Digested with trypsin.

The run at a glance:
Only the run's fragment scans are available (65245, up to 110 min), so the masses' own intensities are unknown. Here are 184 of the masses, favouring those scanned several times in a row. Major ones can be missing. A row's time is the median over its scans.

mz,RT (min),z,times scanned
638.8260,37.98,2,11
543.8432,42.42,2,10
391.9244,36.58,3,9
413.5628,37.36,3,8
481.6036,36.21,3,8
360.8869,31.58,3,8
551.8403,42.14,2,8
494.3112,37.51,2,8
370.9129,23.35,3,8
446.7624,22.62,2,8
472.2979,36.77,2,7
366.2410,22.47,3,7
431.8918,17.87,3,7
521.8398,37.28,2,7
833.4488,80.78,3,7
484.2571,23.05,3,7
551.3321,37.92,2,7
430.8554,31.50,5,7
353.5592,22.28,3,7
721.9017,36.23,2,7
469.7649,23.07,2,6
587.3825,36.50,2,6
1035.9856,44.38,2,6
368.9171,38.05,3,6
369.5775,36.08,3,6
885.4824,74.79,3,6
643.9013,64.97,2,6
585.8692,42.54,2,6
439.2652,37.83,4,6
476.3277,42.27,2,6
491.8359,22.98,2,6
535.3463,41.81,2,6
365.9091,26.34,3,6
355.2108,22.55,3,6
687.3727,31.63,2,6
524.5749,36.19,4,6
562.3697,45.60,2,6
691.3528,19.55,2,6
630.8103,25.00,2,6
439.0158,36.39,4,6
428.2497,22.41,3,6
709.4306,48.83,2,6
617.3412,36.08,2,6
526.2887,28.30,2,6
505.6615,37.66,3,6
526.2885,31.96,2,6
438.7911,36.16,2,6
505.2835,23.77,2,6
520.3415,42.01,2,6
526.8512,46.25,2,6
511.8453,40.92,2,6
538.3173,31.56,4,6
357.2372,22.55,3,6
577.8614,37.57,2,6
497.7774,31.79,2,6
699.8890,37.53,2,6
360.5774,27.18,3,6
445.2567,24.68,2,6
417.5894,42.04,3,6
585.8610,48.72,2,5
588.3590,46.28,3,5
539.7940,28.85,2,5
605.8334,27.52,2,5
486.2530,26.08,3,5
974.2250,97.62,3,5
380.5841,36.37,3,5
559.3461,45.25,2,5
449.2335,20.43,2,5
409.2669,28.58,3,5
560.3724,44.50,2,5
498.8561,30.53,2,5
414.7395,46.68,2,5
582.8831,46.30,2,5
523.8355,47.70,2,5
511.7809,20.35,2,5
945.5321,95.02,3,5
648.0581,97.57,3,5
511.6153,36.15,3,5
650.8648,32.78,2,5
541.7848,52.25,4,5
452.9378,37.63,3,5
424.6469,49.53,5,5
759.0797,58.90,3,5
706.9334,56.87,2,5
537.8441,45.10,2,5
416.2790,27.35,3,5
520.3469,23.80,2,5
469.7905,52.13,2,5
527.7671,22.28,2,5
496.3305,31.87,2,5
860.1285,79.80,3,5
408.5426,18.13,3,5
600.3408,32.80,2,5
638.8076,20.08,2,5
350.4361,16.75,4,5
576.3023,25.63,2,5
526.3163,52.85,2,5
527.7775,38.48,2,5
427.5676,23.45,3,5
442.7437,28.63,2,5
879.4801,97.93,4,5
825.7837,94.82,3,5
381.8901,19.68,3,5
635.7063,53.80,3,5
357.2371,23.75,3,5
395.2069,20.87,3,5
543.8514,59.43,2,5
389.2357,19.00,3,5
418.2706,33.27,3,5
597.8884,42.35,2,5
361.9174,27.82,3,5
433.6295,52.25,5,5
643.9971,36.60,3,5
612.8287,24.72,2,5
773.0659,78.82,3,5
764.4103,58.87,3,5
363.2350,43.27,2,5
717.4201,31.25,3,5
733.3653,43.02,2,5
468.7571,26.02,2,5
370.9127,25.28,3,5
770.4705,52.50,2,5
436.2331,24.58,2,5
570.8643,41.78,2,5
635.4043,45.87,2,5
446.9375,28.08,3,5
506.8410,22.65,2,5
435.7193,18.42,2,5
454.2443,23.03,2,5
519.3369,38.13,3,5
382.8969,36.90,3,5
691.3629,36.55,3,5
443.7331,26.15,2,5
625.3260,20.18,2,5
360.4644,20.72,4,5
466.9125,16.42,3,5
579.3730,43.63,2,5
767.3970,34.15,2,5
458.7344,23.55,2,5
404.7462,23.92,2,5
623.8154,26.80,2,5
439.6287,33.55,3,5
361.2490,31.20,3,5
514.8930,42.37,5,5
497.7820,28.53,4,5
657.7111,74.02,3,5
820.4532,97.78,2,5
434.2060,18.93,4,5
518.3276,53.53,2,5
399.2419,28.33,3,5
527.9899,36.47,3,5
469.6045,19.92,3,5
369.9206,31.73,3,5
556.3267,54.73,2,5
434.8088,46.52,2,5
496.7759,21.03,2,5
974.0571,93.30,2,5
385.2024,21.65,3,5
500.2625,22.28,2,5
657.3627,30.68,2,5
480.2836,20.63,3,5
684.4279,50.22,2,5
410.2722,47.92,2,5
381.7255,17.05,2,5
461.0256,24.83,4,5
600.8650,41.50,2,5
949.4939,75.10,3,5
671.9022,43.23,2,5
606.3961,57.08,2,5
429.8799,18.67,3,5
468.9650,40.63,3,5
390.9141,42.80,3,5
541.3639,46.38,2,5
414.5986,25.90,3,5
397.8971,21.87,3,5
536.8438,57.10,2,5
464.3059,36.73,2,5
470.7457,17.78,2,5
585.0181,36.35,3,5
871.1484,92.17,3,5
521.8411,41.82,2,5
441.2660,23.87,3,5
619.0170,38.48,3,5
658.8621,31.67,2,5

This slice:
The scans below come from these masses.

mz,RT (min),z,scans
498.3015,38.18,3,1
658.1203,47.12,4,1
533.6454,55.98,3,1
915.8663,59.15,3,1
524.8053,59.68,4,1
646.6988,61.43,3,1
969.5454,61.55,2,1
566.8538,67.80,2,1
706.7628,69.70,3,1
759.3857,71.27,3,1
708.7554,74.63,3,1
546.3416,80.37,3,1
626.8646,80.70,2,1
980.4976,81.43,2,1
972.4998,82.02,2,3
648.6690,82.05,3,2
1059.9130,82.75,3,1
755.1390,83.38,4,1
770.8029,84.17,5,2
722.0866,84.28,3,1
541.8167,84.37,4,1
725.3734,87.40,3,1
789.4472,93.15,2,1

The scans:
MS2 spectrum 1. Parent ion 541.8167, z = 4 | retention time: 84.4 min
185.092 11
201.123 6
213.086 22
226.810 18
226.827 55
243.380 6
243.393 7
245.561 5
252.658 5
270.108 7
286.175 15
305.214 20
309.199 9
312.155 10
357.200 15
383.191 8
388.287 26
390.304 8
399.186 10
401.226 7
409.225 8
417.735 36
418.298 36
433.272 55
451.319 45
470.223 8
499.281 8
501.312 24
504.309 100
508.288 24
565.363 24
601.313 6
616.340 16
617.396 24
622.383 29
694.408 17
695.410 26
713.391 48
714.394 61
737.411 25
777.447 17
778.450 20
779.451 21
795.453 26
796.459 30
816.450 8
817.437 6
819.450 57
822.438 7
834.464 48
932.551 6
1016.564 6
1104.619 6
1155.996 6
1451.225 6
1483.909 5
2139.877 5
Best candidate: (tmtpro)-QALSDITAILPDGNK(tmtpro)
Assignment confidence: very high
What each peak is:
185.092 11 int PD-CO
201.123 6 int LS
213.086 22 int PD
226.810 18 none
226.827 55 none
243.380 6 none
243.393 7 none
245.561 5 none
252.658 5 none
270.108 7 int PDG
286.175 15 int ITA
305.214 20 intact tag
309.199 9 none
312.155 10 none
357.200 15 none
383.191 8 int LPDG
388.287 26 none
390.304 8 none
399.186 10 none
401.226 7 none
409.225 8 y_5-NH3++
417.735 36 y_5++
418.298 36 none
433.272 55 b_1
451.319 45 y_1
470.223 8 none
499.281 8 none
501.312 24 none
504.309 100 b_2
508.288 24 none
565.363 24 y_2
601.313 6 none
616.340 16 none
617.396 24 b_3
622.383 29 y_3
694.408 17 none
695.410 26 none
713.391 48 none
714.394 61 none
737.411 25 y_4
777.447 17 none
778.450 20 none
779.451 21 none
795.453 26 none
796.459 30 none
816.450 8 y_5-H2O
817.437 6 y_5-NH3
819.450 57 b_5
822.438 7 none
834.464 48 y_5
932.551 6 none
1016.564 6 b_7-NH3
1104.619 6 b_8
1155.996 6 none
1451.225 6 none
1483.909 5 none
2139.877 5 none

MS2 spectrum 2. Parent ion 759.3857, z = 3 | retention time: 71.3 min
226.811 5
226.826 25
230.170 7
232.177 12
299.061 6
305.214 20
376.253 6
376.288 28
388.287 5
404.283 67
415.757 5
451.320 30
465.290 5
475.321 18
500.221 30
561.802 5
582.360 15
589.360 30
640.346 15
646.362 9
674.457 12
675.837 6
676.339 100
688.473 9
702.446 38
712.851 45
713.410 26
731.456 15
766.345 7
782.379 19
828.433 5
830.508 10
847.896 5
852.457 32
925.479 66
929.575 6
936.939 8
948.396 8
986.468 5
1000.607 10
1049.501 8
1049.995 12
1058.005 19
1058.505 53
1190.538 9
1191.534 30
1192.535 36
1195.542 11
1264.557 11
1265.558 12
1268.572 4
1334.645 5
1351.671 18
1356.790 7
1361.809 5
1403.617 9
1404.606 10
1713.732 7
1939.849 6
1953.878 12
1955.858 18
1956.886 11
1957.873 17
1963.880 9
Best candidate: (tmtpro)-VWFDNRNDPDMMK(tmtpro)
Assignment confidence: very high
What each peak is:
226.811 5 none
226.826 25 none
230.170 7 none
232.177 12 none
299.061 6 none
305.214 20 intact tag
376.253 6 none
376.288 28 a_1
388.287 5 none
404.283 67 b_1
415.757 5 none
451.320 30 y_1
465.290 5 none
475.321 18 none
500.221 30 int DNRN
561.802 5 b_6++
582.360 15 y_2
589.360 30 none
640.346 15 none
646.362 9 none
674.457 12 none
675.837 6 none
676.339 100 b_8++
688.473 9 none
702.446 38 none
712.851 45 y_9++
713.410 26 none
731.456 15 none
766.345 7 none
782.379 19 b_10++
828.433 5 y_4
830.508 10 none
847.896 5 b_11++
852.457 32 b_4
925.479 66 y_5
929.575 6 none
936.939 8 y_12++
948.396 8 none
986.468 5 none
1000.607 10 none
1049.501 8 none
1049.995 12 none
1058.005 19 none
1058.505 53 none
1190.538 9 none
1191.534 30 none
1192.535 36 none
1195.542 11 none
1264.557 11 none
1265.558 12 none
1268.572 4 none
1334.645 5 b_8-NH3
1351.671 18 b_8
1356.790 7 none
1361.809 5 none
1403.617 9 none
1404.606 10 none
1713.732 7 none
1939.849 6 none
1953.878 12 none
1955.858 18 none
1956.886 11 none
1957.873 17 none
1963.880 9 none

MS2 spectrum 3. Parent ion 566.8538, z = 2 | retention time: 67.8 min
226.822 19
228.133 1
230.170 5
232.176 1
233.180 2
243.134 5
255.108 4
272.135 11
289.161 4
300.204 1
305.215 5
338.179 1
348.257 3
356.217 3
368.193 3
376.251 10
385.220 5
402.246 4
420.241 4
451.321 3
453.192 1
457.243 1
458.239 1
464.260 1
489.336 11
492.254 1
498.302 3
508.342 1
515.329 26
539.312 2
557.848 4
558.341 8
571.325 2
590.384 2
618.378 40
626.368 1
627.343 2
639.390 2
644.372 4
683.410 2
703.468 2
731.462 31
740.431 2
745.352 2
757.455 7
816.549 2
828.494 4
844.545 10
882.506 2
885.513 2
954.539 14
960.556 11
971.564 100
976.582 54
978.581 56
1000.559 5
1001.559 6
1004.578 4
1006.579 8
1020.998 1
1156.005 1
Best candidate: (tmtpro)-ALELLNR
Assignment confidence: very high
What each peak is:
226.822 19 none
228.133 1 none
230.170 5 none
232.176 1 none
233.180 2 none
243.134 5 none
255.108 4 none
272.135 11 y_2-NH3
289.161 4 y_2
300.204 1 none
305.215 5 intact tag
338.179 1 none
348.257 3 a_1
356.217 3 int LEL
368.193 3 none
376.251 10 b_1
385.220 5 y_3-NH3
402.246 4 y_3
420.241 4 none
451.321 3 none
453.192 1 none
457.243 1 none
458.239 1 none
464.260 1 none
489.336 11 b_2
492.254 1 none
498.302 3 y_4-NH3
508.342 1 none
515.329 26 y_4
539.312 2 none
557.848 4 prec-H2O++
558.341 8 prec-NH3++
571.325 2 none
590.384 2 a_3
618.378 40 b_3
626.368 1 none
627.343 2 y_5-NH3
639.390 2 none
644.372 4 y_5
683.410 2 none
703.468 2 a_4
731.462 31 b_4
740.431 2 y_6-NH3
745.352 2 none
757.455 7 y_6
816.549 2 a_5
828.494 4 none
844.545 10 b_5
882.506 2 none
885.513 2 none
954.539 14 none
960.556 11 none
971.564 100 none
976.582 54 none
978.581 56 none
1000.559 5 none
1001.559 6 none
1004.578 4 none
1006.579 8 none
1020.998 1 none
1156.005 1 none

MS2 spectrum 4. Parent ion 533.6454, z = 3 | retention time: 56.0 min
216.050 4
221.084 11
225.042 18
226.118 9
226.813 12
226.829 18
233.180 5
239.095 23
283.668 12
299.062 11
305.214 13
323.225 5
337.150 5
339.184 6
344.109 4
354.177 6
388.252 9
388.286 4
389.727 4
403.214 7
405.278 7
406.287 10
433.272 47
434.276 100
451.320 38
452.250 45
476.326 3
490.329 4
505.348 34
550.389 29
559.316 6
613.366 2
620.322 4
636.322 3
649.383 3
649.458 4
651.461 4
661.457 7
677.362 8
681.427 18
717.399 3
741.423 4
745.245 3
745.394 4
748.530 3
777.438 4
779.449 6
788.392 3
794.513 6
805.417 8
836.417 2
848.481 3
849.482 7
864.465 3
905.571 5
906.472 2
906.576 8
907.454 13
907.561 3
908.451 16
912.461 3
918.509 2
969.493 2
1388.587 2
Best candidate: (tmtpro)-M(ox)PQQIMVK(tmtpro)
Assignment confidence: very high
What each peak is:
216.050 4 none
221.084 11 none
225.042 18 none
226.118 9 none
226.813 12 none
226.829 18 none
233.180 5 none
239.095 23 none
283.668 12 none
299.062 11 none
305.214 13 intact tag
323.225 5 none
337.150 5 none
339.184 6 none
344.109 4 none
354.177 6 int PQQ
388.252 9 none
388.286 4 none
389.727 4 none
403.214 7 none
405.278 7 none
406.287 10 none
433.272 47 none
434.276 100 none
451.320 38 y_1
452.250 45 b_1
476.326 3 none
490.329 4 none
505.348 34 none
550.389 29 y_2
559.316 6 none
613.366 2 b_3-CH4SO
620.322 4 none
636.322 3 none
649.383 3 none
649.458 4 none
651.461 4 none
661.457 7 none
677.362 8 b_3
681.427 18 y_3
717.399 3 none
741.423 4 b_4-CH4SO
745.245 3 none
745.394 4 none
748.530 3 none
777.438 4 none
779.449 6 none
788.392 3 b_4-NH3
794.513 6 y_4
805.417 8 b_4
836.417 2 none
848.481 3 none
849.482 7 none
864.465 3 none
905.571 5 none
906.472 2 none
906.576 8 none
907.454 13 none
907.561 3 none
908.451 16 none
912.461 3 none
918.509 2 b_5
969.493 2 none
1388.587 2 none

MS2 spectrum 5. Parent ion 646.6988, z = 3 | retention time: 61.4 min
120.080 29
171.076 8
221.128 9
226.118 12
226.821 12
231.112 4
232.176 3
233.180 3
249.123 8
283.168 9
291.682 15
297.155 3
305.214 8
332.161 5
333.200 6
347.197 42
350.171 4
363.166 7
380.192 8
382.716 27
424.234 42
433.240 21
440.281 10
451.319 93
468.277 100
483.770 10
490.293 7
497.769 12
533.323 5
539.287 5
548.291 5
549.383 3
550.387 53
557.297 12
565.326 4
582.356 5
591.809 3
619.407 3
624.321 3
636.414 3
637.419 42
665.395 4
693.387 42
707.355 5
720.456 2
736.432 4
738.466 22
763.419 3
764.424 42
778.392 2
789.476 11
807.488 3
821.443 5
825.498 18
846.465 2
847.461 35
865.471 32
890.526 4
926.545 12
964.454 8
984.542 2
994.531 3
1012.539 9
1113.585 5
Best candidate: (tmtpro)-YPQATFTSTSVK(tmtpro)
Assignment confidence: very high
What each peak is:
120.080 29 imm F
171.076 8 none
221.128 9 int TF-CO
226.118 12 int PQ
226.821 12 none
231.112 4 int TF-H2O
232.176 3 none
233.180 3 none
249.123 8 int TF
283.168 9 none
291.682 15 none
297.155 3 int PQA
305.214 8 intact tag
332.161 5 int TFT-H2O
333.200 6 none
347.197 42 none
350.171 4 int TFT
363.166 7 none
380.192 8 none
382.716 27 none
424.234 42 none
433.240 21 none
440.281 10 a_1
451.319 93 y_1
468.277 100 b_1
483.770 10 none
490.293 7 none
497.769 12 none
533.323 5 none
539.287 5 none
548.291 5 none
549.383 3 none
550.387 53 y_2
557.297 12 none
565.326 4 b_2
582.356 5 none
591.809 3 none
619.407 3 y_3-H2O
624.321 3 none
636.414 3 none
637.419 42 y_3
665.395 4 a_3
693.387 42 b_3
707.355 5 none
720.456 2 y_4-H2O
736.432 4 a_4
738.466 22 y_4
763.419 3 none
764.424 42 b_4
778.392 2 none
789.476 11 none
807.488 3 y_5-H2O
821.443 5 none
825.498 18 y_5
846.465 2 none
847.461 35 b_5-H2O
865.471 32 b_5
890.526 4 none
926.545 12 y_6
964.454 8 none
984.542 2 a_6
994.531 3 b_6-H2O
1012.539 9 b_6
1113.585 5 b_7

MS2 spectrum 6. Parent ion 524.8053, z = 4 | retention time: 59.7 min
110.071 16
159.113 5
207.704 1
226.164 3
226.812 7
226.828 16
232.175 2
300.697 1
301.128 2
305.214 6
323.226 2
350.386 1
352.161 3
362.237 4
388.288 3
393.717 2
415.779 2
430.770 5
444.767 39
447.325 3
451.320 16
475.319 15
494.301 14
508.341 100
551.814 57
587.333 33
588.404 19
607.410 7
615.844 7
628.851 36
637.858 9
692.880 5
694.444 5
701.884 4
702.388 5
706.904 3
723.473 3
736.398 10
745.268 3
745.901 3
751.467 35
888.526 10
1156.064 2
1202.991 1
Best candidate: (tmtpro)-GIIYHVDATQSVGK(tmtpro)
Assignment confidence: very high
What each peak is:
110.071 16 imm H
159.113 5 none
207.704 1 none
226.164 3 y_1++
226.812 7 none
226.828 16 none
232.175 2 none
300.697 1 none
301.128 2 int YH
305.214 6 intact tag
323.226 2 none
350.386 1 none
352.161 3 int HVD
362.237 4 b_1
388.288 3 none
393.717 2 none
415.779 2 none
430.770 5 none
444.767 39 b_5++
447.325 3 a_2
451.320 16 y_1
475.319 15 b_2
494.301 14 b_6++
508.341 100 y_2
551.814 57 b_7++
587.333 33 b_8++
588.404 19 b_3
607.410 7 y_3
615.844 7 none
628.851 36 b_9-H2O++
637.858 9 b_9++
692.880 5 b_10-H2O++
694.444 5 y_4
701.884 4 b_10++
702.388 5 b_10++ iso1
706.904 3 none
723.473 3 a_4
736.398 10 b_11-H2O++
745.268 3 none
745.901 3 y_11-H2O++
751.467 35 b_4
888.526 10 b_5
1156.064 2 none
1202.991 1 none

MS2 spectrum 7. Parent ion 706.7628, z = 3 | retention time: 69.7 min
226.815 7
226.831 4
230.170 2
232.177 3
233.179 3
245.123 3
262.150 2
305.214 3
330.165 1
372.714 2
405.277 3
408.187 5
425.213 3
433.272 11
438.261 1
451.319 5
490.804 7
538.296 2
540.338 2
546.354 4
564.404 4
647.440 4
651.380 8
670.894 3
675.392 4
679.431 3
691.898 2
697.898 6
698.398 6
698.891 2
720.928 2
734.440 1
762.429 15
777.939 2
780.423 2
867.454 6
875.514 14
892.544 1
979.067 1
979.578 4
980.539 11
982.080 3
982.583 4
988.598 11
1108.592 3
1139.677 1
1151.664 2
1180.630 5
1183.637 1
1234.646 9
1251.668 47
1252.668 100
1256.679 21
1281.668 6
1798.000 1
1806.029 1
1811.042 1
Best candidate: (tmtpro)-K(tmtpro)QDVFNVDLK(tmtpro)
Assignment confidence: high
What each peak is:
226.815 7 none
226.831 4 none
230.170 2 none
232.177 3 none
233.179 3 none
245.123 3 none
262.150 2 none
305.214 3 intact tag
330.165 1 none
372.714 2 none
405.277 3 none
408.187 5 none
425.213 3 none
433.272 11 none
438.261 1 y_5-NH3++
451.319 5 y_1
490.804 7 b_3++
538.296 2 none
540.338 2 b_4++
546.354 4 none
564.404 4 y_2
647.440 4 none
651.380 8 none
670.894 3 b_6++
675.392 4 none
679.431 3 y_3
691.898 2 none
697.898 6 none
698.398 6 none
698.891 2 none
720.928 2 none
734.440 1 none
762.429 15 none
777.939 2 b_8++
780.423 2 none
867.454 6 none
875.514 14 y_5-NH3
892.544 1 y_5
979.067 1 none
979.578 4 none
980.539 11 none
982.080 3 none
982.583 4 none
988.598 11 none
1108.592 3 none
1139.677 1 none
1151.664 2 none
1180.630 5 none
1183.637 1 none
1234.646 9 none
1251.668 47 none
1252.668 100 none
1256.679 21 none
1281.668 6 none
1798.000 1 none
1806.029 1 none
1811.042 1 none
Probable second peptide in the scan: (tmtpro)-QLSELIYSR (2+), giving y_2 262.150, y_3 425.213, y_4 538.296, b_2 546.354, y_5 651.380, b_4 762.429, y_6 780.423, y_7 867.454, y_8 980.539, b_6 988.598, b_7 1151.664

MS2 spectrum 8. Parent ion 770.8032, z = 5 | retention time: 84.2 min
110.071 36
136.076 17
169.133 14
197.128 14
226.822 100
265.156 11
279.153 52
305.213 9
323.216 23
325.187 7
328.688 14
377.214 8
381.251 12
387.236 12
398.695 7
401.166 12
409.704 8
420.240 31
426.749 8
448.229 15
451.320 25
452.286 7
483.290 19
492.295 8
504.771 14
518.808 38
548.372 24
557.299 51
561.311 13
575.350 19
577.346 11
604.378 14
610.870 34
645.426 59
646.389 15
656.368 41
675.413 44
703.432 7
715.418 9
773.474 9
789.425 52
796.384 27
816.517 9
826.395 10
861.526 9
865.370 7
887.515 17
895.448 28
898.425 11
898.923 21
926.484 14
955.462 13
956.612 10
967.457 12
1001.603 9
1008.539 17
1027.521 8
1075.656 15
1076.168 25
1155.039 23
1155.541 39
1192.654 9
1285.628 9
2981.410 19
Best candidate: (tmtpro)-N(deam)HVPVLAIAAHIPSSEIGSGYFQETHPQELFR
Assignment confidence: very high
What each peak is:
110.071 36 imm H
136.076 17 imm Y
169.133 14 none
197.128 14 none
226.822 100 none
265.156 11 none
279.153 52 b_2++
305.213 9 intact tag
323.216 23 none
325.187 7 none
328.688 14 b_3++
377.214 8 b_4++
381.251 12 int PVLA
387.236 12 none
398.695 7 none
401.166 12 int PSSE
409.704 8 none
420.240 31 b_1
426.749 8 b_5++
448.229 15 none
451.320 25 none
452.286 7 none
483.290 19 b_6++
492.295 8 none
504.771 14 none
518.808 38 b_7++
548.372 24 none
557.299 51 b_2
561.311 13 none
575.350 19 b_8++
577.346 11 none
604.378 14 none
610.870 34 b_9++
645.426 59 none
646.389 15 b_10++
656.368 41 b_3
675.413 44 none
703.432 7 none
715.418 9 none
773.474 9 none
789.425 52 y_6
796.384 27 none
816.517 9 none
826.395 10 y_13++
861.526 9 none
865.370 7 none
887.515 17 none
895.448 28 none
898.425 11 y_15++
898.923 21 y_15++ iso1
926.484 14 y_7
955.462 13 none
956.612 10 none
967.457 12 none
1001.603 9 none
1008.539 17 none
1027.521 8 none
1075.656 15 none
1076.168 25 none
1155.039 23 y_20++
1155.541 39 y_20++ iso1
1192.654 9 none
1285.628 9 none
2981.410 19 none

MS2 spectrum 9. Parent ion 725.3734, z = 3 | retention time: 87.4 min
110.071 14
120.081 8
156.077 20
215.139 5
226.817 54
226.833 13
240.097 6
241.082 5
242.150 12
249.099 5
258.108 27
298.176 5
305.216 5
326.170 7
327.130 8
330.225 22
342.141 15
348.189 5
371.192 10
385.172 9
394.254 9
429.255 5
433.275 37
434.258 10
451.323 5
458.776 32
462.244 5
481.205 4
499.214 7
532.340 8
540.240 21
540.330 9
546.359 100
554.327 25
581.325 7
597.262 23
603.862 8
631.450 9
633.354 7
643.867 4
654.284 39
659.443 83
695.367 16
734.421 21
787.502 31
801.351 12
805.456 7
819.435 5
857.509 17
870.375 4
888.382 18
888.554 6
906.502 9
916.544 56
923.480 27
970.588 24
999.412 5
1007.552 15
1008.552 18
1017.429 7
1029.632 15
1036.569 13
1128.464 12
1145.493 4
Best candidate: (tmtpro)-QLLQELQESFGGPTGEH
Assignment confidence: very high
What each peak is:
110.071 14 imm H
120.081 8 imm F
156.077 20 y_1
215.139 5 none
226.817 54 none
226.833 13 none
240.097 6 int QE-H2O
241.082 5 none
242.150 12 int LQ
249.099 5 none
258.108 27 int QE
298.176 5 none
305.216 5 intact tag
326.170 7 none
327.130 8 none
330.225 22 none
342.141 15 y_3
348.189 5 none
371.192 10 int LQE
385.172 9 int PTGE
394.254 9 none
429.255 5 none
433.275 37 b_1
434.258 10 none
451.323 5 none
458.776 32 none
462.244 5 none
481.205 4 none
499.214 7 none
532.340 8 none
540.240 21 y_5
540.330 9 none
546.359 100 b_2
554.327 25 none
581.325 7 none
597.262 23 y_6
603.862 8 none
631.450 9 a_3
633.354 7 none
643.867 4 none
654.284 39 y_7
659.443 83 b_3
695.367 16 none
734.421 21 none
787.502 31 b_4
801.351 12 y_8
805.456 7 none
819.435 5 none
857.509 17 none
870.375 4 y_9-H2O
888.382 18 y_9
888.554 6 a_5
906.502 9 none
916.544 56 b_5
923.480 27 none
970.588 24 none
999.412 5 y_10-H2O
1007.552 15 none
1008.552 18 none
1017.429 7 y_10
1029.632 15 b_6
1036.569 13 none
1128.464 12 y_11-NH3
1145.493 4 y_11

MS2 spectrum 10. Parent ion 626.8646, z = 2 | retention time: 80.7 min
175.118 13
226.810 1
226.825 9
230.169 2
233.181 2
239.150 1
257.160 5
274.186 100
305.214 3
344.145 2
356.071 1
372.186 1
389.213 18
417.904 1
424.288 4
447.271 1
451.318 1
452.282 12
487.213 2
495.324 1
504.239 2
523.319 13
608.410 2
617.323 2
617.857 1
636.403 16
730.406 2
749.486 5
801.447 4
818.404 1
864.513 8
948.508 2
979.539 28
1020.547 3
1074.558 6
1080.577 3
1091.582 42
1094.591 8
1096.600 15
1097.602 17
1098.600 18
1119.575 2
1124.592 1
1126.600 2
Best candidate: (tmtpro)-FALLDDVR
Assignment confidence: very high
What each peak is:
175.118 13 y_1
226.810 1 none
226.825 9 none
230.169 2 none
233.181 2 none
239.150 1 none
257.160 5 y_2-NH3
274.186 100 y_2
305.214 3 intact tag
344.145 2 int LDD
356.071 1 none
372.186 1 y_3-NH3
389.213 18 y_3
417.904 1 none
424.288 4 a_1
447.271 1 none
451.318 1 none
452.282 12 b_1
487.213 2 y_4-NH3
495.324 1 a_2
504.239 2 y_4
523.319 13 b_2
608.410 2 a_3
617.323 2 y_5
617.857 1 prec-H2O++
636.403 16 b_3
730.406 2 y_6
749.486 5 b_4
801.447 4 y_7
818.404 1 none
864.513 8 b_5
948.508 2 none
979.539 28 b_6
1020.547 3 none
1074.558 6 none
1080.577 3 none
1091.582 42 none
1094.591 8 none
1096.600 15 none
1097.602 17 none
1098.600 18 none
1119.575 2 none
1124.592 1 none
1126.600 2 none

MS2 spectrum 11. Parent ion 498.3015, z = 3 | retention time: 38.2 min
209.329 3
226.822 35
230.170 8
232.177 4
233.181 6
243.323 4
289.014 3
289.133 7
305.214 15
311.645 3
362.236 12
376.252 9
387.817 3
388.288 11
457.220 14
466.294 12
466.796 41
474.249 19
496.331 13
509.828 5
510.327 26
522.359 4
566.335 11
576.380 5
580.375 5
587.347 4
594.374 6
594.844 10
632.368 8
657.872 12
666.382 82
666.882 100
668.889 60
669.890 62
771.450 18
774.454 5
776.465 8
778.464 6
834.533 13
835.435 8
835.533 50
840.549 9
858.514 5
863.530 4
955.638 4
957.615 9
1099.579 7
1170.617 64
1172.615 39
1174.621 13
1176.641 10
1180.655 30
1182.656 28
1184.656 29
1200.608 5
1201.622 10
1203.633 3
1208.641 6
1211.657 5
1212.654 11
Best candidate: (tmtpro)-GPQK(tmtpro)PAMR
Assignment confidence: moderate
What each peak is:
209.329 3 none
226.822 35 none
230.170 8 none
232.177 4 none
233.181 6 none
243.323 4 none
289.014 3 none
289.133 7 y_2-NH3
305.214 15 intact tag
311.645 3 none
362.236 12 b_1
376.252 9 none
387.817 3 none
388.288 11 none
457.220 14 y_4-NH3
466.294 12 none
466.796 41 none
474.249 19 y_4
496.331 13 none
509.828 5 none
510.327 26 b_4++
522.359 4 none
566.335 11 y_7++
576.380 5 none
580.375 5 none
587.347 4 b_3
594.374 6 b_6++
594.844 10 none
632.368 8 none
657.872 12 none
666.382 82 none
666.882 100 none
668.889 60 none
669.890 62 none
771.450 18 none
774.454 5 none
776.465 8 none
778.464 6 none
834.533 13 none
835.435 8 none
835.533 50 none
840.549 9 none
858.514 5 none
863.530 4 none
955.638 4 none
957.615 9 none
1099.579 7 none
1170.617 64 none
1172.615 39 none
1174.621 13 none
1176.641 10 none
1180.655 30 none
1182.656 28 none
1184.656 29 none
1200.608 5 none
1201.622 10 none
1203.633 3 none
1208.641 6 none
1211.657 5 none
1212.654 11 none

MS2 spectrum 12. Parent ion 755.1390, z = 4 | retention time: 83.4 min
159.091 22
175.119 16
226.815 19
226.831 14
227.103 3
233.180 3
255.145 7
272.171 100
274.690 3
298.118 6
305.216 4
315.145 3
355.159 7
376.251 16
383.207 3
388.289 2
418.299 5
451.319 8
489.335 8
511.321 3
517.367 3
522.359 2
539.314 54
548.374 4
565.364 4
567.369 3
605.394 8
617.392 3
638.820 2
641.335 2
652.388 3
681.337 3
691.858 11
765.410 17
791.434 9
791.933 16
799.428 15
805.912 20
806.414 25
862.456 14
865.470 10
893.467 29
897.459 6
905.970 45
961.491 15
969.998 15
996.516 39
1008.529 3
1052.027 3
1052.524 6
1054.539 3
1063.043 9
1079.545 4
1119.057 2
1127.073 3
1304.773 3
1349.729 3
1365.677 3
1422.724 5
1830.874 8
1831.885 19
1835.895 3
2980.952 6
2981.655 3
Best candidate: (tmtpro)-AYPEQWQSIVEANNQRPPMWLR
Assignment confidence: very high
What each peak is:
159.091 22 imm W
175.119 16 y_1
226.815 19 none
226.831 14 none
227.103 3 int PE
233.180 3 none
255.145 7 none
272.171 100 none
274.690 3 none
298.118 6 none
305.216 4 intact tag
315.145 3 int QW
355.159 7 int PEQ
376.251 16 b_1
383.207 3 none
388.289 2 none
418.299 5 none
451.319 8 none
489.335 8 none
511.321 3 a_2
517.367 3 none
522.359 2 none
539.314 54 b_2
548.374 4 none
565.364 4 none
567.369 3 none
605.394 8 none
617.392 3 none
638.820 2 none
641.335 2 none
652.388 3 none
681.337 3 none
691.858 11 y_11++
765.410 17 b_4
791.434 9 none
791.933 16 none
799.428 15 y_6
805.912 20 y_13++
806.414 25 y_13++ iso1
862.456 14 y_14++
865.470 10 a_5
893.467 29 b_5
897.459 6 y_15-NH3++
905.970 45 y_15++
961.491 15 y_16-NH3++
969.998 15 y_16++
996.516 39 none
1008.529 3 none
1052.027 3 none
1052.524 6 none
1054.539 3 none
1063.043 9 y_17++
1079.545 4 b_6
1119.057 2 none
1127.073 3 y_18++
1304.773 3 none
1349.729 3 none
1365.677 3 b_20++
1422.724 5 none
1830.874 8 none
1831.885 19 none
1835.895 3 none
2980.952 6 none
2981.655 3 none

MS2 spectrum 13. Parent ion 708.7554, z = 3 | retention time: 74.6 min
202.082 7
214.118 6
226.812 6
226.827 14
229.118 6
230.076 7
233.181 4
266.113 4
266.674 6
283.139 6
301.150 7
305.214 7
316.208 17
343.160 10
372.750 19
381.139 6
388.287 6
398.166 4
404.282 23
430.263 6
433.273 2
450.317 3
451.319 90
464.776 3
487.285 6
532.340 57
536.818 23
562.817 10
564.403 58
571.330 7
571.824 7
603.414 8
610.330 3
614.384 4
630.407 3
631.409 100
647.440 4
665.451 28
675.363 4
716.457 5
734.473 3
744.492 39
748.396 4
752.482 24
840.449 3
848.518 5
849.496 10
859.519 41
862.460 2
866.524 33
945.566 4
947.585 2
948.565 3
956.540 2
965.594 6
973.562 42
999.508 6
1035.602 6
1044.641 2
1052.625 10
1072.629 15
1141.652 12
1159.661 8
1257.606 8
Best candidate: (tmtpro)-VQVLDNVSVNSTLK(tmtpro)
Assignment confidence: very high
What each peak is:
202.082 7 int NS
214.118 6 int NV
226.812 6 none
226.827 14 none
229.118 6 int LD
230.076 7 int DN
233.181 4 none
266.113 4 none
266.674 6 none
283.139 6 int NVS-H2O
301.150 7 int NVS
305.214 7 intact tag
316.208 17 none
343.160 10 int LDN
372.750 19 none
381.139 6 none
388.287 6 none
398.166 4 none
404.282 23 b_1
430.263 6 none
433.273 2 none
450.317 3 none
451.319 90 y_1
464.776 3 none
487.285 6 none
532.340 57 b_2
536.818 23 none
562.817 10 none
564.403 58 y_2
571.330 7 none
571.824 7 none
603.414 8 a_3
610.330 3 none
614.384 4 b_3-NH3
630.407 3 none
631.409 100 b_3
647.440 4 y_3-H2O
665.451 28 y_3
675.363 4 none
716.457 5 none
734.473 3 y_4-H2O
744.492 39 b_4
748.396 4 none
752.482 24 y_4
840.449 3 none
848.518 5 y_5-H2O
849.496 10 y_5-NH3
859.519 41 b_5
862.460 2 none
866.524 33 y_5
945.566 4 a_6
947.585 2 y_6-H2O
948.565 3 y_6-NH3
956.540 2 b_6-NH3
965.594 6 y_6
973.562 42 b_6
999.508 6 none
1035.602 6 y_7-NH3
1044.641 2 a_7
1052.625 10 y_7
1072.629 15 b_7
1141.652 12 b_8-H2O
1159.661 8 b_8
1257.606 8 none

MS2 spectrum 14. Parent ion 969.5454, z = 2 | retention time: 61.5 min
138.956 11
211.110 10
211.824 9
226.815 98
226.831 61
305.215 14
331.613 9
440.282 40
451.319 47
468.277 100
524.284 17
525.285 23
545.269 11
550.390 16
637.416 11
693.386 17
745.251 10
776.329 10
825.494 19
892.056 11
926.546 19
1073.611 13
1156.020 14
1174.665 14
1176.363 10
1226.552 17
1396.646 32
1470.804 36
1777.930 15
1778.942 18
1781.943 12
The same neutral mass as scan 5, in a different charge state and at about the same time. Recurring here: that scan's b_1, b_3, y_1, y_2, y_3, y_5 and y_6.
Best candidate: (tmtpro)-YPQATFTSTSVK(tmtpro)
Assignment confidence: very high
What each peak is:
138.956 11 none
211.110 10 none
211.824 9 none
226.815 98 none
226.831 61 none
305.215 14 intact tag
331.613 9 none
440.282 40 a_1
451.319 47 y_1
468.277 100 b_1
524.284 17 none
525.285 23 none
545.269 11 int PQATF
550.390 16 y_2
637.416 11 y_3
693.386 17 b_3
745.251 10 none
776.329 10 none
825.494 19 y_5
892.056 11 none
926.546 19 y_6
1073.611 13 y_7
1156.020 14 none
1174.665 14 y_8
1176.363 10 none
1226.552 17 none
1396.646 32 none
1470.804 36 y_11
1777.930 15 none
1778.942 18 none
1781.943 12 none

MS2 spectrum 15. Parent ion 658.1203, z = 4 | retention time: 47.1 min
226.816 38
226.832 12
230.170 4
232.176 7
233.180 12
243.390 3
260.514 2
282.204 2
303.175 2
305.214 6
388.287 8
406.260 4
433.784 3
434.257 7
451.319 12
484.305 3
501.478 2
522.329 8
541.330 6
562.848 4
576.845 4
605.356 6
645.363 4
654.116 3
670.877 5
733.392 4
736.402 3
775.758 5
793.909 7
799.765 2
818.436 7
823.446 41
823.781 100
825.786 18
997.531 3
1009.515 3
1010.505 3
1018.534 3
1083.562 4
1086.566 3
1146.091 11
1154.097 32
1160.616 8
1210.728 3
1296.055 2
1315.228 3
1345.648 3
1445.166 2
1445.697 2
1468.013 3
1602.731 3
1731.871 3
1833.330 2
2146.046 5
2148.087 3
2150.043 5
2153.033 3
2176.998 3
Best candidate: (tmtpro)-EK(tmtpro)TNAGMMDC(cam)K(tmtpro)K(tmtpro)
Assignment confidence: very high
What each peak is:
226.816 38 none
226.832 12 none
230.170 4 none
232.176 7 none
233.180 12 none
243.390 3 none
260.514 2 none
282.204 2 none
303.175 2 none
305.214 6 intact tag
388.287 8 none
406.260 4 a_1
433.784 3 b_2++
434.257 7 b_1
451.319 12 y_1
484.305 3 b_3++
501.478 2 none
522.329 8 y_3++
541.330 6 b_4++
562.848 4 none
576.845 4 b_5++
605.356 6 b_6++
645.363 4 y_5++
654.116 3 none
670.877 5 b_7++
733.392 4 none
736.402 3 b_8++
775.758 5 none
793.909 7 b_9++
799.765 2 none
818.436 7 none
823.446 41 none
823.781 100 none
825.786 18 none
997.531 3 none
1009.515 3 none
1010.505 3 none
1018.534 3 none
1083.562 4 none
1086.566 3 none
1146.091 11 none
1154.097 32 none
1160.616 8 none
1210.728 3 none
1296.055 2 none
1315.228 3 prec++
1345.648 3 none
1445.166 2 none
1445.697 2 none
1468.013 3 none
1602.731 3 none
1731.871 3 none
1833.330 2 none
2146.046 5 none
2148.087 3 none
2150.043 5 none
2153.033 3 none
2176.998 3 none

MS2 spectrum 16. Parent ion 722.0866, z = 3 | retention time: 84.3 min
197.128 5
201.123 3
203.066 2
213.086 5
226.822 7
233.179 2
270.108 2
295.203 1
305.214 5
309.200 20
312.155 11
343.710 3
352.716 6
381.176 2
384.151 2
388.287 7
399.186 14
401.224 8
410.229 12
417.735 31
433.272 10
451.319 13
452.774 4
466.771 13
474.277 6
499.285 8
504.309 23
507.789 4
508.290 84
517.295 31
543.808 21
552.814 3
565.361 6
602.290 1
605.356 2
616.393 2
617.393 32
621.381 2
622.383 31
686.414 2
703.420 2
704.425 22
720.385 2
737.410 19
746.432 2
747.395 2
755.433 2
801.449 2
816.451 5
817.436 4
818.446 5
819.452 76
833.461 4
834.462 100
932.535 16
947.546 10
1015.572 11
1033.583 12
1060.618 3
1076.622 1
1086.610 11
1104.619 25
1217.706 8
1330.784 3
The same neutral mass as scan 1, at another charge and at about the same time. Recurring here: that scan's b_5, b_8, y_1, y_2, y_3, y_4, y_5 and y_5++.
Best candidate: (tmtpro)-QALSDITAILPDGNK(tmtpro)
Assignment confidence: very high
What each peak is:
197.128 5 none
201.123 3 int LS
203.066 2 int SD
213.086 5 int PD
226.822 7 none
233.179 2 none
270.108 2 int PDG
295.203 1 none
305.214 5 intact tag
309.200 20 none
312.155 11 none
343.710 3 none
352.716 6 none
381.176 2 none
384.151 2 int PDGN
388.287 7 none
399.186 14 none
401.224 8 none
410.229 12 none
417.735 31 y_5++
433.272 10 b_1
451.319 13 y_1
452.774 4 none
466.771 13 none
474.277 6 y_6++
499.285 8 none
504.309 23 b_2
507.789 4 none
508.290 84 none
517.295 31 none
543.808 21 none
552.814 3 none
565.361 6 y_2
602.290 1 none
605.356 2 y_3-NH3
616.393 2 none
617.393 32 b_3
621.381 2 none
622.383 31 y_3
686.414 2 b_4-H2O
703.420 2 none
704.425 22 b_4
720.385 2 y_4-NH3
737.410 19 y_4
746.432 2 none
747.395 2 none
755.433 2 none
801.449 2 none
816.451 5 y_5-H2O
817.436 4 y_5-NH3
818.446 5 none
819.452 76 b_5
833.461 4 none
834.462 100 y_5
932.535 16 b_6
947.546 10 y_6
1015.572 11 b_7-H2O
1033.583 12 b_7
1060.618 3 none
1076.622 1 a_8
1086.610 11 b_8-H2O
1104.619 25 b_8
1217.706 8 b_9
1330.784 3 b_10

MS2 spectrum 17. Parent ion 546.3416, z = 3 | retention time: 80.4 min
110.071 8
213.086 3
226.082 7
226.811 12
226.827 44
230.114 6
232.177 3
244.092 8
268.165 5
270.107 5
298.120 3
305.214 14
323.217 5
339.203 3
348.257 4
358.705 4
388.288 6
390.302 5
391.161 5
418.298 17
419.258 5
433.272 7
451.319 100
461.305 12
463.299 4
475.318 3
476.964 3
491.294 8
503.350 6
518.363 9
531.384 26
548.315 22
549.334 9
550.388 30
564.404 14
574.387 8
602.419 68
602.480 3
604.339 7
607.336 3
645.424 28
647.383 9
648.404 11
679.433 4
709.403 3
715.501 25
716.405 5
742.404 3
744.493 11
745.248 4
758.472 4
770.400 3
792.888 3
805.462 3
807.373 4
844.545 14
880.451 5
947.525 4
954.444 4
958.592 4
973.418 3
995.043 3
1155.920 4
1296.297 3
Best candidate: (tmtpro)-LLALENEVK(tmtpro)
Assignment confidence: very high
What each peak is:
110.071 8 none
213.086 3 none
226.082 7 int EN-H2O
226.811 12 none
226.827 44 none
230.114 6 none
232.177 3 none
244.092 8 int EN
268.165 5 none
270.107 5 none
298.120 3 none
305.214 14 intact tag
323.217 5 none
339.203 3 none
348.257 4 none
358.705 4 none
388.288 6 none
390.302 5 a_1
391.161 5 none
418.298 17 b_1
419.258 5 none
433.272 7 none
451.319 100 y_1
461.305 12 none
463.299 4 none
475.318 3 none
476.964 3 none
491.294 8 none
503.350 6 none
518.363 9 none
531.384 26 b_2
548.315 22 none
549.334 9 none
550.388 30 y_2
564.404 14 none
574.387 8 none
602.419 68 b_3
602.480 3 none
604.339 7 none
607.336 3 none
645.424 28 none
647.383 9 none
648.404 11 none
679.433 4 y_3
709.403 3 none
715.501 25 b_4
716.405 5 none
742.404 3 none
744.493 11 none
745.248 4 none
758.472 4 none
770.400 3 none
792.888 3 none
805.462 3 none
807.373 4 none
844.545 14 b_5
880.451 5 none
947.525 4 none
954.444 4 none
958.592 4 b_6
973.418 3 none
995.043 3 none
1155.920 4 none
1296.297 3 none

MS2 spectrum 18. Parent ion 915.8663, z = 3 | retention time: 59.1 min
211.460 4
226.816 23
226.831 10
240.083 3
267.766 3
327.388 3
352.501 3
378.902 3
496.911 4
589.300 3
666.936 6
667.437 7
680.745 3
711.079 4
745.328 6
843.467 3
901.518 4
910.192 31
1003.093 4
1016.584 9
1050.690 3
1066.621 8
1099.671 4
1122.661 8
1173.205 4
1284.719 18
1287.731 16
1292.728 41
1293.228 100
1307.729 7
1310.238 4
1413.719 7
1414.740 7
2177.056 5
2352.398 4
Best candidate: (tmtpro)-TK(tmtpro)QPIRPTSVGEEVLQQAR
Assignment confidence: low
What each peak is:
211.460 4 none
226.816 23 none
226.831 10 none
240.083 3 none
267.766 3 none
327.388 3 none
352.501 3 none
378.902 3 none
496.911 4 none
589.300 3 none
666.936 6 b_6++
667.437 7 b_6++ iso1
680.745 3 none
711.079 4 none
745.328 6 none
843.467 3 y_7
901.518 4 none
910.192 31 prec-NH3+++
1003.093 4 none
1016.584 9 b_13++
1050.690 3 none
1066.621 8 none
1099.671 4 none
1122.661 8 b_15++
1173.205 4 none
1284.719 18 none
1287.731 16 none
1292.728 41 none
1293.228 100 none
1307.729 7 none
1310.238 4 none
1413.719 7 y_13
1414.740 7 none
2177.056 5 none
2352.398 4 none

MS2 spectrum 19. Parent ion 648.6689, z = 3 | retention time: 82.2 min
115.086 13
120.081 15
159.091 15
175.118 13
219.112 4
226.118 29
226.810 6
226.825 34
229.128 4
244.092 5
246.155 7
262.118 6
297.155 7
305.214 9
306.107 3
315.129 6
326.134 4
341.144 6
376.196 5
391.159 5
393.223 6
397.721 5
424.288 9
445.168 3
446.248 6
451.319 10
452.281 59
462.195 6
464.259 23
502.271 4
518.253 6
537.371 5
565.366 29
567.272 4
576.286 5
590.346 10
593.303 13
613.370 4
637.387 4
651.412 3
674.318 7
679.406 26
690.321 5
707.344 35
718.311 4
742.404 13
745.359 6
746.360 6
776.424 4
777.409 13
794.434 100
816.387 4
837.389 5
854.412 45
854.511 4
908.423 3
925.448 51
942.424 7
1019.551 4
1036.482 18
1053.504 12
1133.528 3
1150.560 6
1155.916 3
Best candidate: (tmtpro)-FLNDPQAFNEAFAR
Assignment confidence: very high
What each peak is:
115.086 13 none
120.081 15 imm F
159.091 15 none
175.118 13 y_1
219.112 4 int AF
226.118 29 int PQ
226.810 6 none
226.825 34 none
229.128 4 y_2-NH3
244.092 5 int NE
246.155 7 y_2
262.118 6 int FN
297.155 7 y_5++
305.214 9 intact tag
306.107 3 none
315.129 6 int NEA
326.134 4 none
341.144 6 int DPQ
376.196 5 y_3-NH3
391.159 5 int FNE
393.223 6 y_3
397.721 5 none
424.288 9 a_1
445.168 3 none
446.248 6 y_4-H2O
451.319 10 none
452.281 59 b_1
462.195 6 int AFNE
464.259 23 y_4
502.271 4 none
518.253 6 y_9-H2O++
537.371 5 a_2
565.366 29 b_2
567.272 4 y_10-NH3++
576.286 5 none
590.346 10 none
593.303 13 y_5
613.370 4 none
637.387 4 none
651.412 3 a_3
674.318 7 none
679.406 26 b_3
690.321 5 y_12++
707.344 35 y_6
718.311 4 none
742.404 13 none
745.359 6 none
746.360 6 none
776.424 4 b_4-H2O
777.409 13 b_4-NH3
794.434 100 b_4
816.387 4 none
837.389 5 y_7-NH3
854.412 45 y_7
854.511 4 none
908.423 3 y_8-NH3
925.448 51 y_8
942.424 7 none
1019.551 4 b_6
1036.482 18 y_9-NH3
1053.504 12 y_9
1133.528 3 y_10-NH3
1150.560 6 y_10
1155.916 3 none

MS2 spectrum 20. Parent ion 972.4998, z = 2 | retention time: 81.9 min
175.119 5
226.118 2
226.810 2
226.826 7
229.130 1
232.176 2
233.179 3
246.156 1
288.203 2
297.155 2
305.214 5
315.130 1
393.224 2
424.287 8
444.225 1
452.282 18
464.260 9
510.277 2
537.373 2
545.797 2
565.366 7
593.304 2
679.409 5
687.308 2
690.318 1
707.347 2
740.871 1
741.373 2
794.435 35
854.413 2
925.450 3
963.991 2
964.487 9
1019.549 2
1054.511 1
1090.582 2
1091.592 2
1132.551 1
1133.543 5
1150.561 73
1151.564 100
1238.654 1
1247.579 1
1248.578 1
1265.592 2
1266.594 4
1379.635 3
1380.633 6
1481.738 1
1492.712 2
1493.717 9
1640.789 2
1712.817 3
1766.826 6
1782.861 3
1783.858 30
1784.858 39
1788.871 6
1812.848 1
Same neutral mass as scan 19, at another charge and at about the same time. Shared peaks include scan 19's y_3, y_4, y_5, y_6, y_7, y_8, y_10 and y_12++.
Best candidate: (tmtpro)-FLNDPQAFNEAFAR
Assignment confidence: very high
What each peak is:
175.119 5 y_1
226.118 2 int PQ
226.810 2 none
226.826 7 none
229.130 1 y_2-NH3
232.176 2 none
233.179 3 none
246.156 1 y_2
288.203 2 none
297.155 2 int PQA
305.214 5 intact tag
315.130 1 int NEA
393.224 2 y_3
424.287 8 a_1
444.225 1 int PQAF
452.282 18 b_1
464.260 9 y_4
510.277 2 none
537.373 2 a_2
545.797 2 none
565.366 7 b_2
593.304 2 y_5
679.409 5 b_3
687.308 2 int PQAFNE
690.318 1 y_12++
707.347 2 y_6
740.871 1 none
741.373 2 none
794.435 35 b_4
854.413 2 y_7
925.450 3 y_8
963.991 2 prec-NH3++
964.487 9 none
1019.549 2 b_6
1054.511 1 none
1090.582 2 b_7
1091.592 2 b_7 iso1
1132.551 1 y_10-H2O
1133.543 5 y_10-NH3
1150.561 73 y_10
1151.564 100 y_10 iso1
1238.654 1 none
1247.579 1 y_11-H2O
1248.578 1 y_11-H2O iso1
1265.592 2 y_11
1266.594 4 y_11 iso1
1379.635 3 y_12
1380.633 6 none
1481.738 1 none
1492.712 2 y_13
1493.717 9 none
1640.789 2 none
1712.817 3 none
1766.826 6 none
1782.861 3 none
1783.858 30 none
1784.858 39 none
1788.871 6 none
1812.848 1 none

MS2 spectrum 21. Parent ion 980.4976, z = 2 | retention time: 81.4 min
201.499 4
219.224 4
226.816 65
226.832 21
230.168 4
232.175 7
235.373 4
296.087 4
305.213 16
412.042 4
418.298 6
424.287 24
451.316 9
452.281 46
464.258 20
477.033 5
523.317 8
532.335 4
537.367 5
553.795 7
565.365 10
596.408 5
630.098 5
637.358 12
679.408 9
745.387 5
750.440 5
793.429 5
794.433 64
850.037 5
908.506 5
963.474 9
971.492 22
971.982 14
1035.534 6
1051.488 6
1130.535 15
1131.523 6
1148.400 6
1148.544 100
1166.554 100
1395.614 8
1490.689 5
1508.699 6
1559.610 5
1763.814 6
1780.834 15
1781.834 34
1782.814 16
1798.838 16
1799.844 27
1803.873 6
Best candidate: (tmtpro)-FLNDP(ox)QAFNEAFAR
Assignment confidence: low
What each peak is:
201.499 4 none
219.224 4 none
226.816 65 none
226.832 21 none
230.168 4 none
232.175 7 none
235.373 4 none
296.087 4 none
305.213 16 intact tag
412.042 4 none
418.298 6 none
424.287 24 a_1
451.316 9 none
452.281 46 b_1
464.258 20 y_4
477.033 5 none
523.317 8 none
532.335 4 none
537.367 5 a_2
553.795 7 none
565.365 10 b_2
596.408 5 none
630.098 5 none
637.358 12 none
679.408 9 b_3
745.387 5 none
750.440 5 none
793.429 5 none
794.433 64 b_4
850.037 5 none
908.506 5 none
963.474 9 none
971.492 22 prec-H2O++
971.982 14 prec-NH3++
1035.534 6 b_6
1051.488 6 none
1130.535 15 none
1131.523 6 none
1148.400 6 none
1148.544 100 y_10-H2O
1166.554 100 y_10
1395.614 8 y_12
1490.689 5 y_13-H2O
1508.699 6 y_13
1559.610 5 none
1763.814 6 none
1780.834 15 none
1781.834 34 none
1782.814 16 none
1798.838 16 none
1799.844 27 none
1803.873 6 none

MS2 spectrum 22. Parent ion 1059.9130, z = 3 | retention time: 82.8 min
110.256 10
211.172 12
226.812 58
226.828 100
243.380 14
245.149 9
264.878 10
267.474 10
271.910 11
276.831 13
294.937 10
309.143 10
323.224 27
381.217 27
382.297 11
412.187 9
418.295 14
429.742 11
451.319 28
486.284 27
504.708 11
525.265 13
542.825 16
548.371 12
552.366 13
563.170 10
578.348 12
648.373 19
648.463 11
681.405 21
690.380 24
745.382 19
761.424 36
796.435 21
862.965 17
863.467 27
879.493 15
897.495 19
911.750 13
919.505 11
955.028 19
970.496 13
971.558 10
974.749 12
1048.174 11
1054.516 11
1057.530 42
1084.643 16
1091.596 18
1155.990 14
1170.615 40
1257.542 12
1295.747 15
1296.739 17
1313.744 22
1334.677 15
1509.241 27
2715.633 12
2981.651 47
Best candidate: (tmtpro)-TFHAPLIAGTPGQELAVISSSDETK(tmtpro)
Assignment confidence: very high
What each peak is:
110.256 10 none
211.172 12 none
226.812 58 none
226.828 100 none
243.380 14 none
245.149 9 none
264.878 10 none
267.474 10 none
271.910 11 none
276.831 13 none
294.937 10 none
309.143 10 none
323.224 27 none
381.217 27 b_4++
382.297 11 none
412.187 9 none
418.295 14 none
429.742 11 b_5++
451.319 28 y_1
486.284 27 b_6++
504.708 11 none
525.265 13 int PGQEL
542.825 16 b_7++
548.371 12 none
552.366 13 y_2
563.170 10 none
578.348 12 b_8++
648.373 19 b_10-H2O++
648.463 11 none
681.405 21 y_3
690.380 24 none
745.382 19 none
761.424 36 b_4
796.435 21 y_4
862.965 17 b_14++
863.467 27 b_14++ iso1
879.493 15 none
897.495 19 none
911.750 13 none
919.505 11 b_15++
955.028 19 b_16++
970.496 13 y_6
971.558 10 b_6
974.749 12 none
1048.174 11 none
1054.516 11 none
1057.530 42 y_7
1084.643 16 b_7
1091.596 18 none
1155.990 14 none
1170.615 40 y_8
1257.542 12 none
1295.747 15 b_10-H2O
1296.739 17 b_10-H2O iso1
1313.744 22 b_10
1334.677 15 none
1509.241 27 none
2715.633 12 none
2981.651 47 none

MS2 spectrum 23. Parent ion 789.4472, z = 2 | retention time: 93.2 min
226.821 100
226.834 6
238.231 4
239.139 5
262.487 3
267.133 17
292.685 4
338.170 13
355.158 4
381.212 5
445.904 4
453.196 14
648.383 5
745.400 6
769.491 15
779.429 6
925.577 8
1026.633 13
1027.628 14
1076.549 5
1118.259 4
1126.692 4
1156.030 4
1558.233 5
Best candidate: no reliable match

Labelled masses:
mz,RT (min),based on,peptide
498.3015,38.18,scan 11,(tmtpro)-GPQK(tmtpro)PAMR (uncertain)
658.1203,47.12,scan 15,(tmtpro)-EK(tmtpro)TNAGMMDC(cam)K(tmtpro)K(tmtpro)
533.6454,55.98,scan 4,(tmtpro)-M(ox)PQQIMVK(tmtpro)
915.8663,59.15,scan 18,(tmtpro)-TK(tmtpro)QPIRPTSVGEEVLQQAR (uncertain)
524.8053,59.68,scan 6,(tmtpro)-GIIYHVDATQSVGK(tmtpro)
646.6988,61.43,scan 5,(tmtpro)-YPQATFTSTSVK(tmtpro)
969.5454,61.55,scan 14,(tmtpro)-YPQATFTSTSVK(tmtpro)
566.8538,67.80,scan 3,(tmtpro)-ALELLNR
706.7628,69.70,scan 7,(tmtpro)-K(tmtpro)QDVFNVDLK(tmtpro)
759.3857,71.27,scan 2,(tmtpro)-VWFDNRNDPDMMK(tmtpro)
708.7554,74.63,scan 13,(tmtpro)-VQVLDNVSVNSTLK(tmtpro)
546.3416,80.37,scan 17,(tmtpro)-LLALENEVK(tmtpro)
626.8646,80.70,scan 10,(tmtpro)-FALLDDVR
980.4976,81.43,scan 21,(tmtpro)-FLNDP(ox)QAFNEAFAR (only a guess)
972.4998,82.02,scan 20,(tmtpro)-FLNDPQAFNEAFAR
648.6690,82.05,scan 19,(tmtpro)-FLNDPQAFNEAFAR
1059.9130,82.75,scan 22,(tmtpro)-TFHAPLIAGTPGQELAVISSSDETK(tmtpro)
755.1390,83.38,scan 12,(tmtpro)-AYPEQWQSIVEANNQRPPMWLR
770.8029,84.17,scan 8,(tmtpro)-N(deam)HVPVLAIAAHIPSSEIGSGYFQETHPQELFR
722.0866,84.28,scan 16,(tmtpro)-QALSDITAILPDGNK(tmtpro)
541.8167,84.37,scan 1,(tmtpro)-QALSDITAILPDGNK(tmtpro)
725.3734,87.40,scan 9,(tmtpro)-QLLQELQESFGGPTGEH
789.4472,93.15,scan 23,not assigned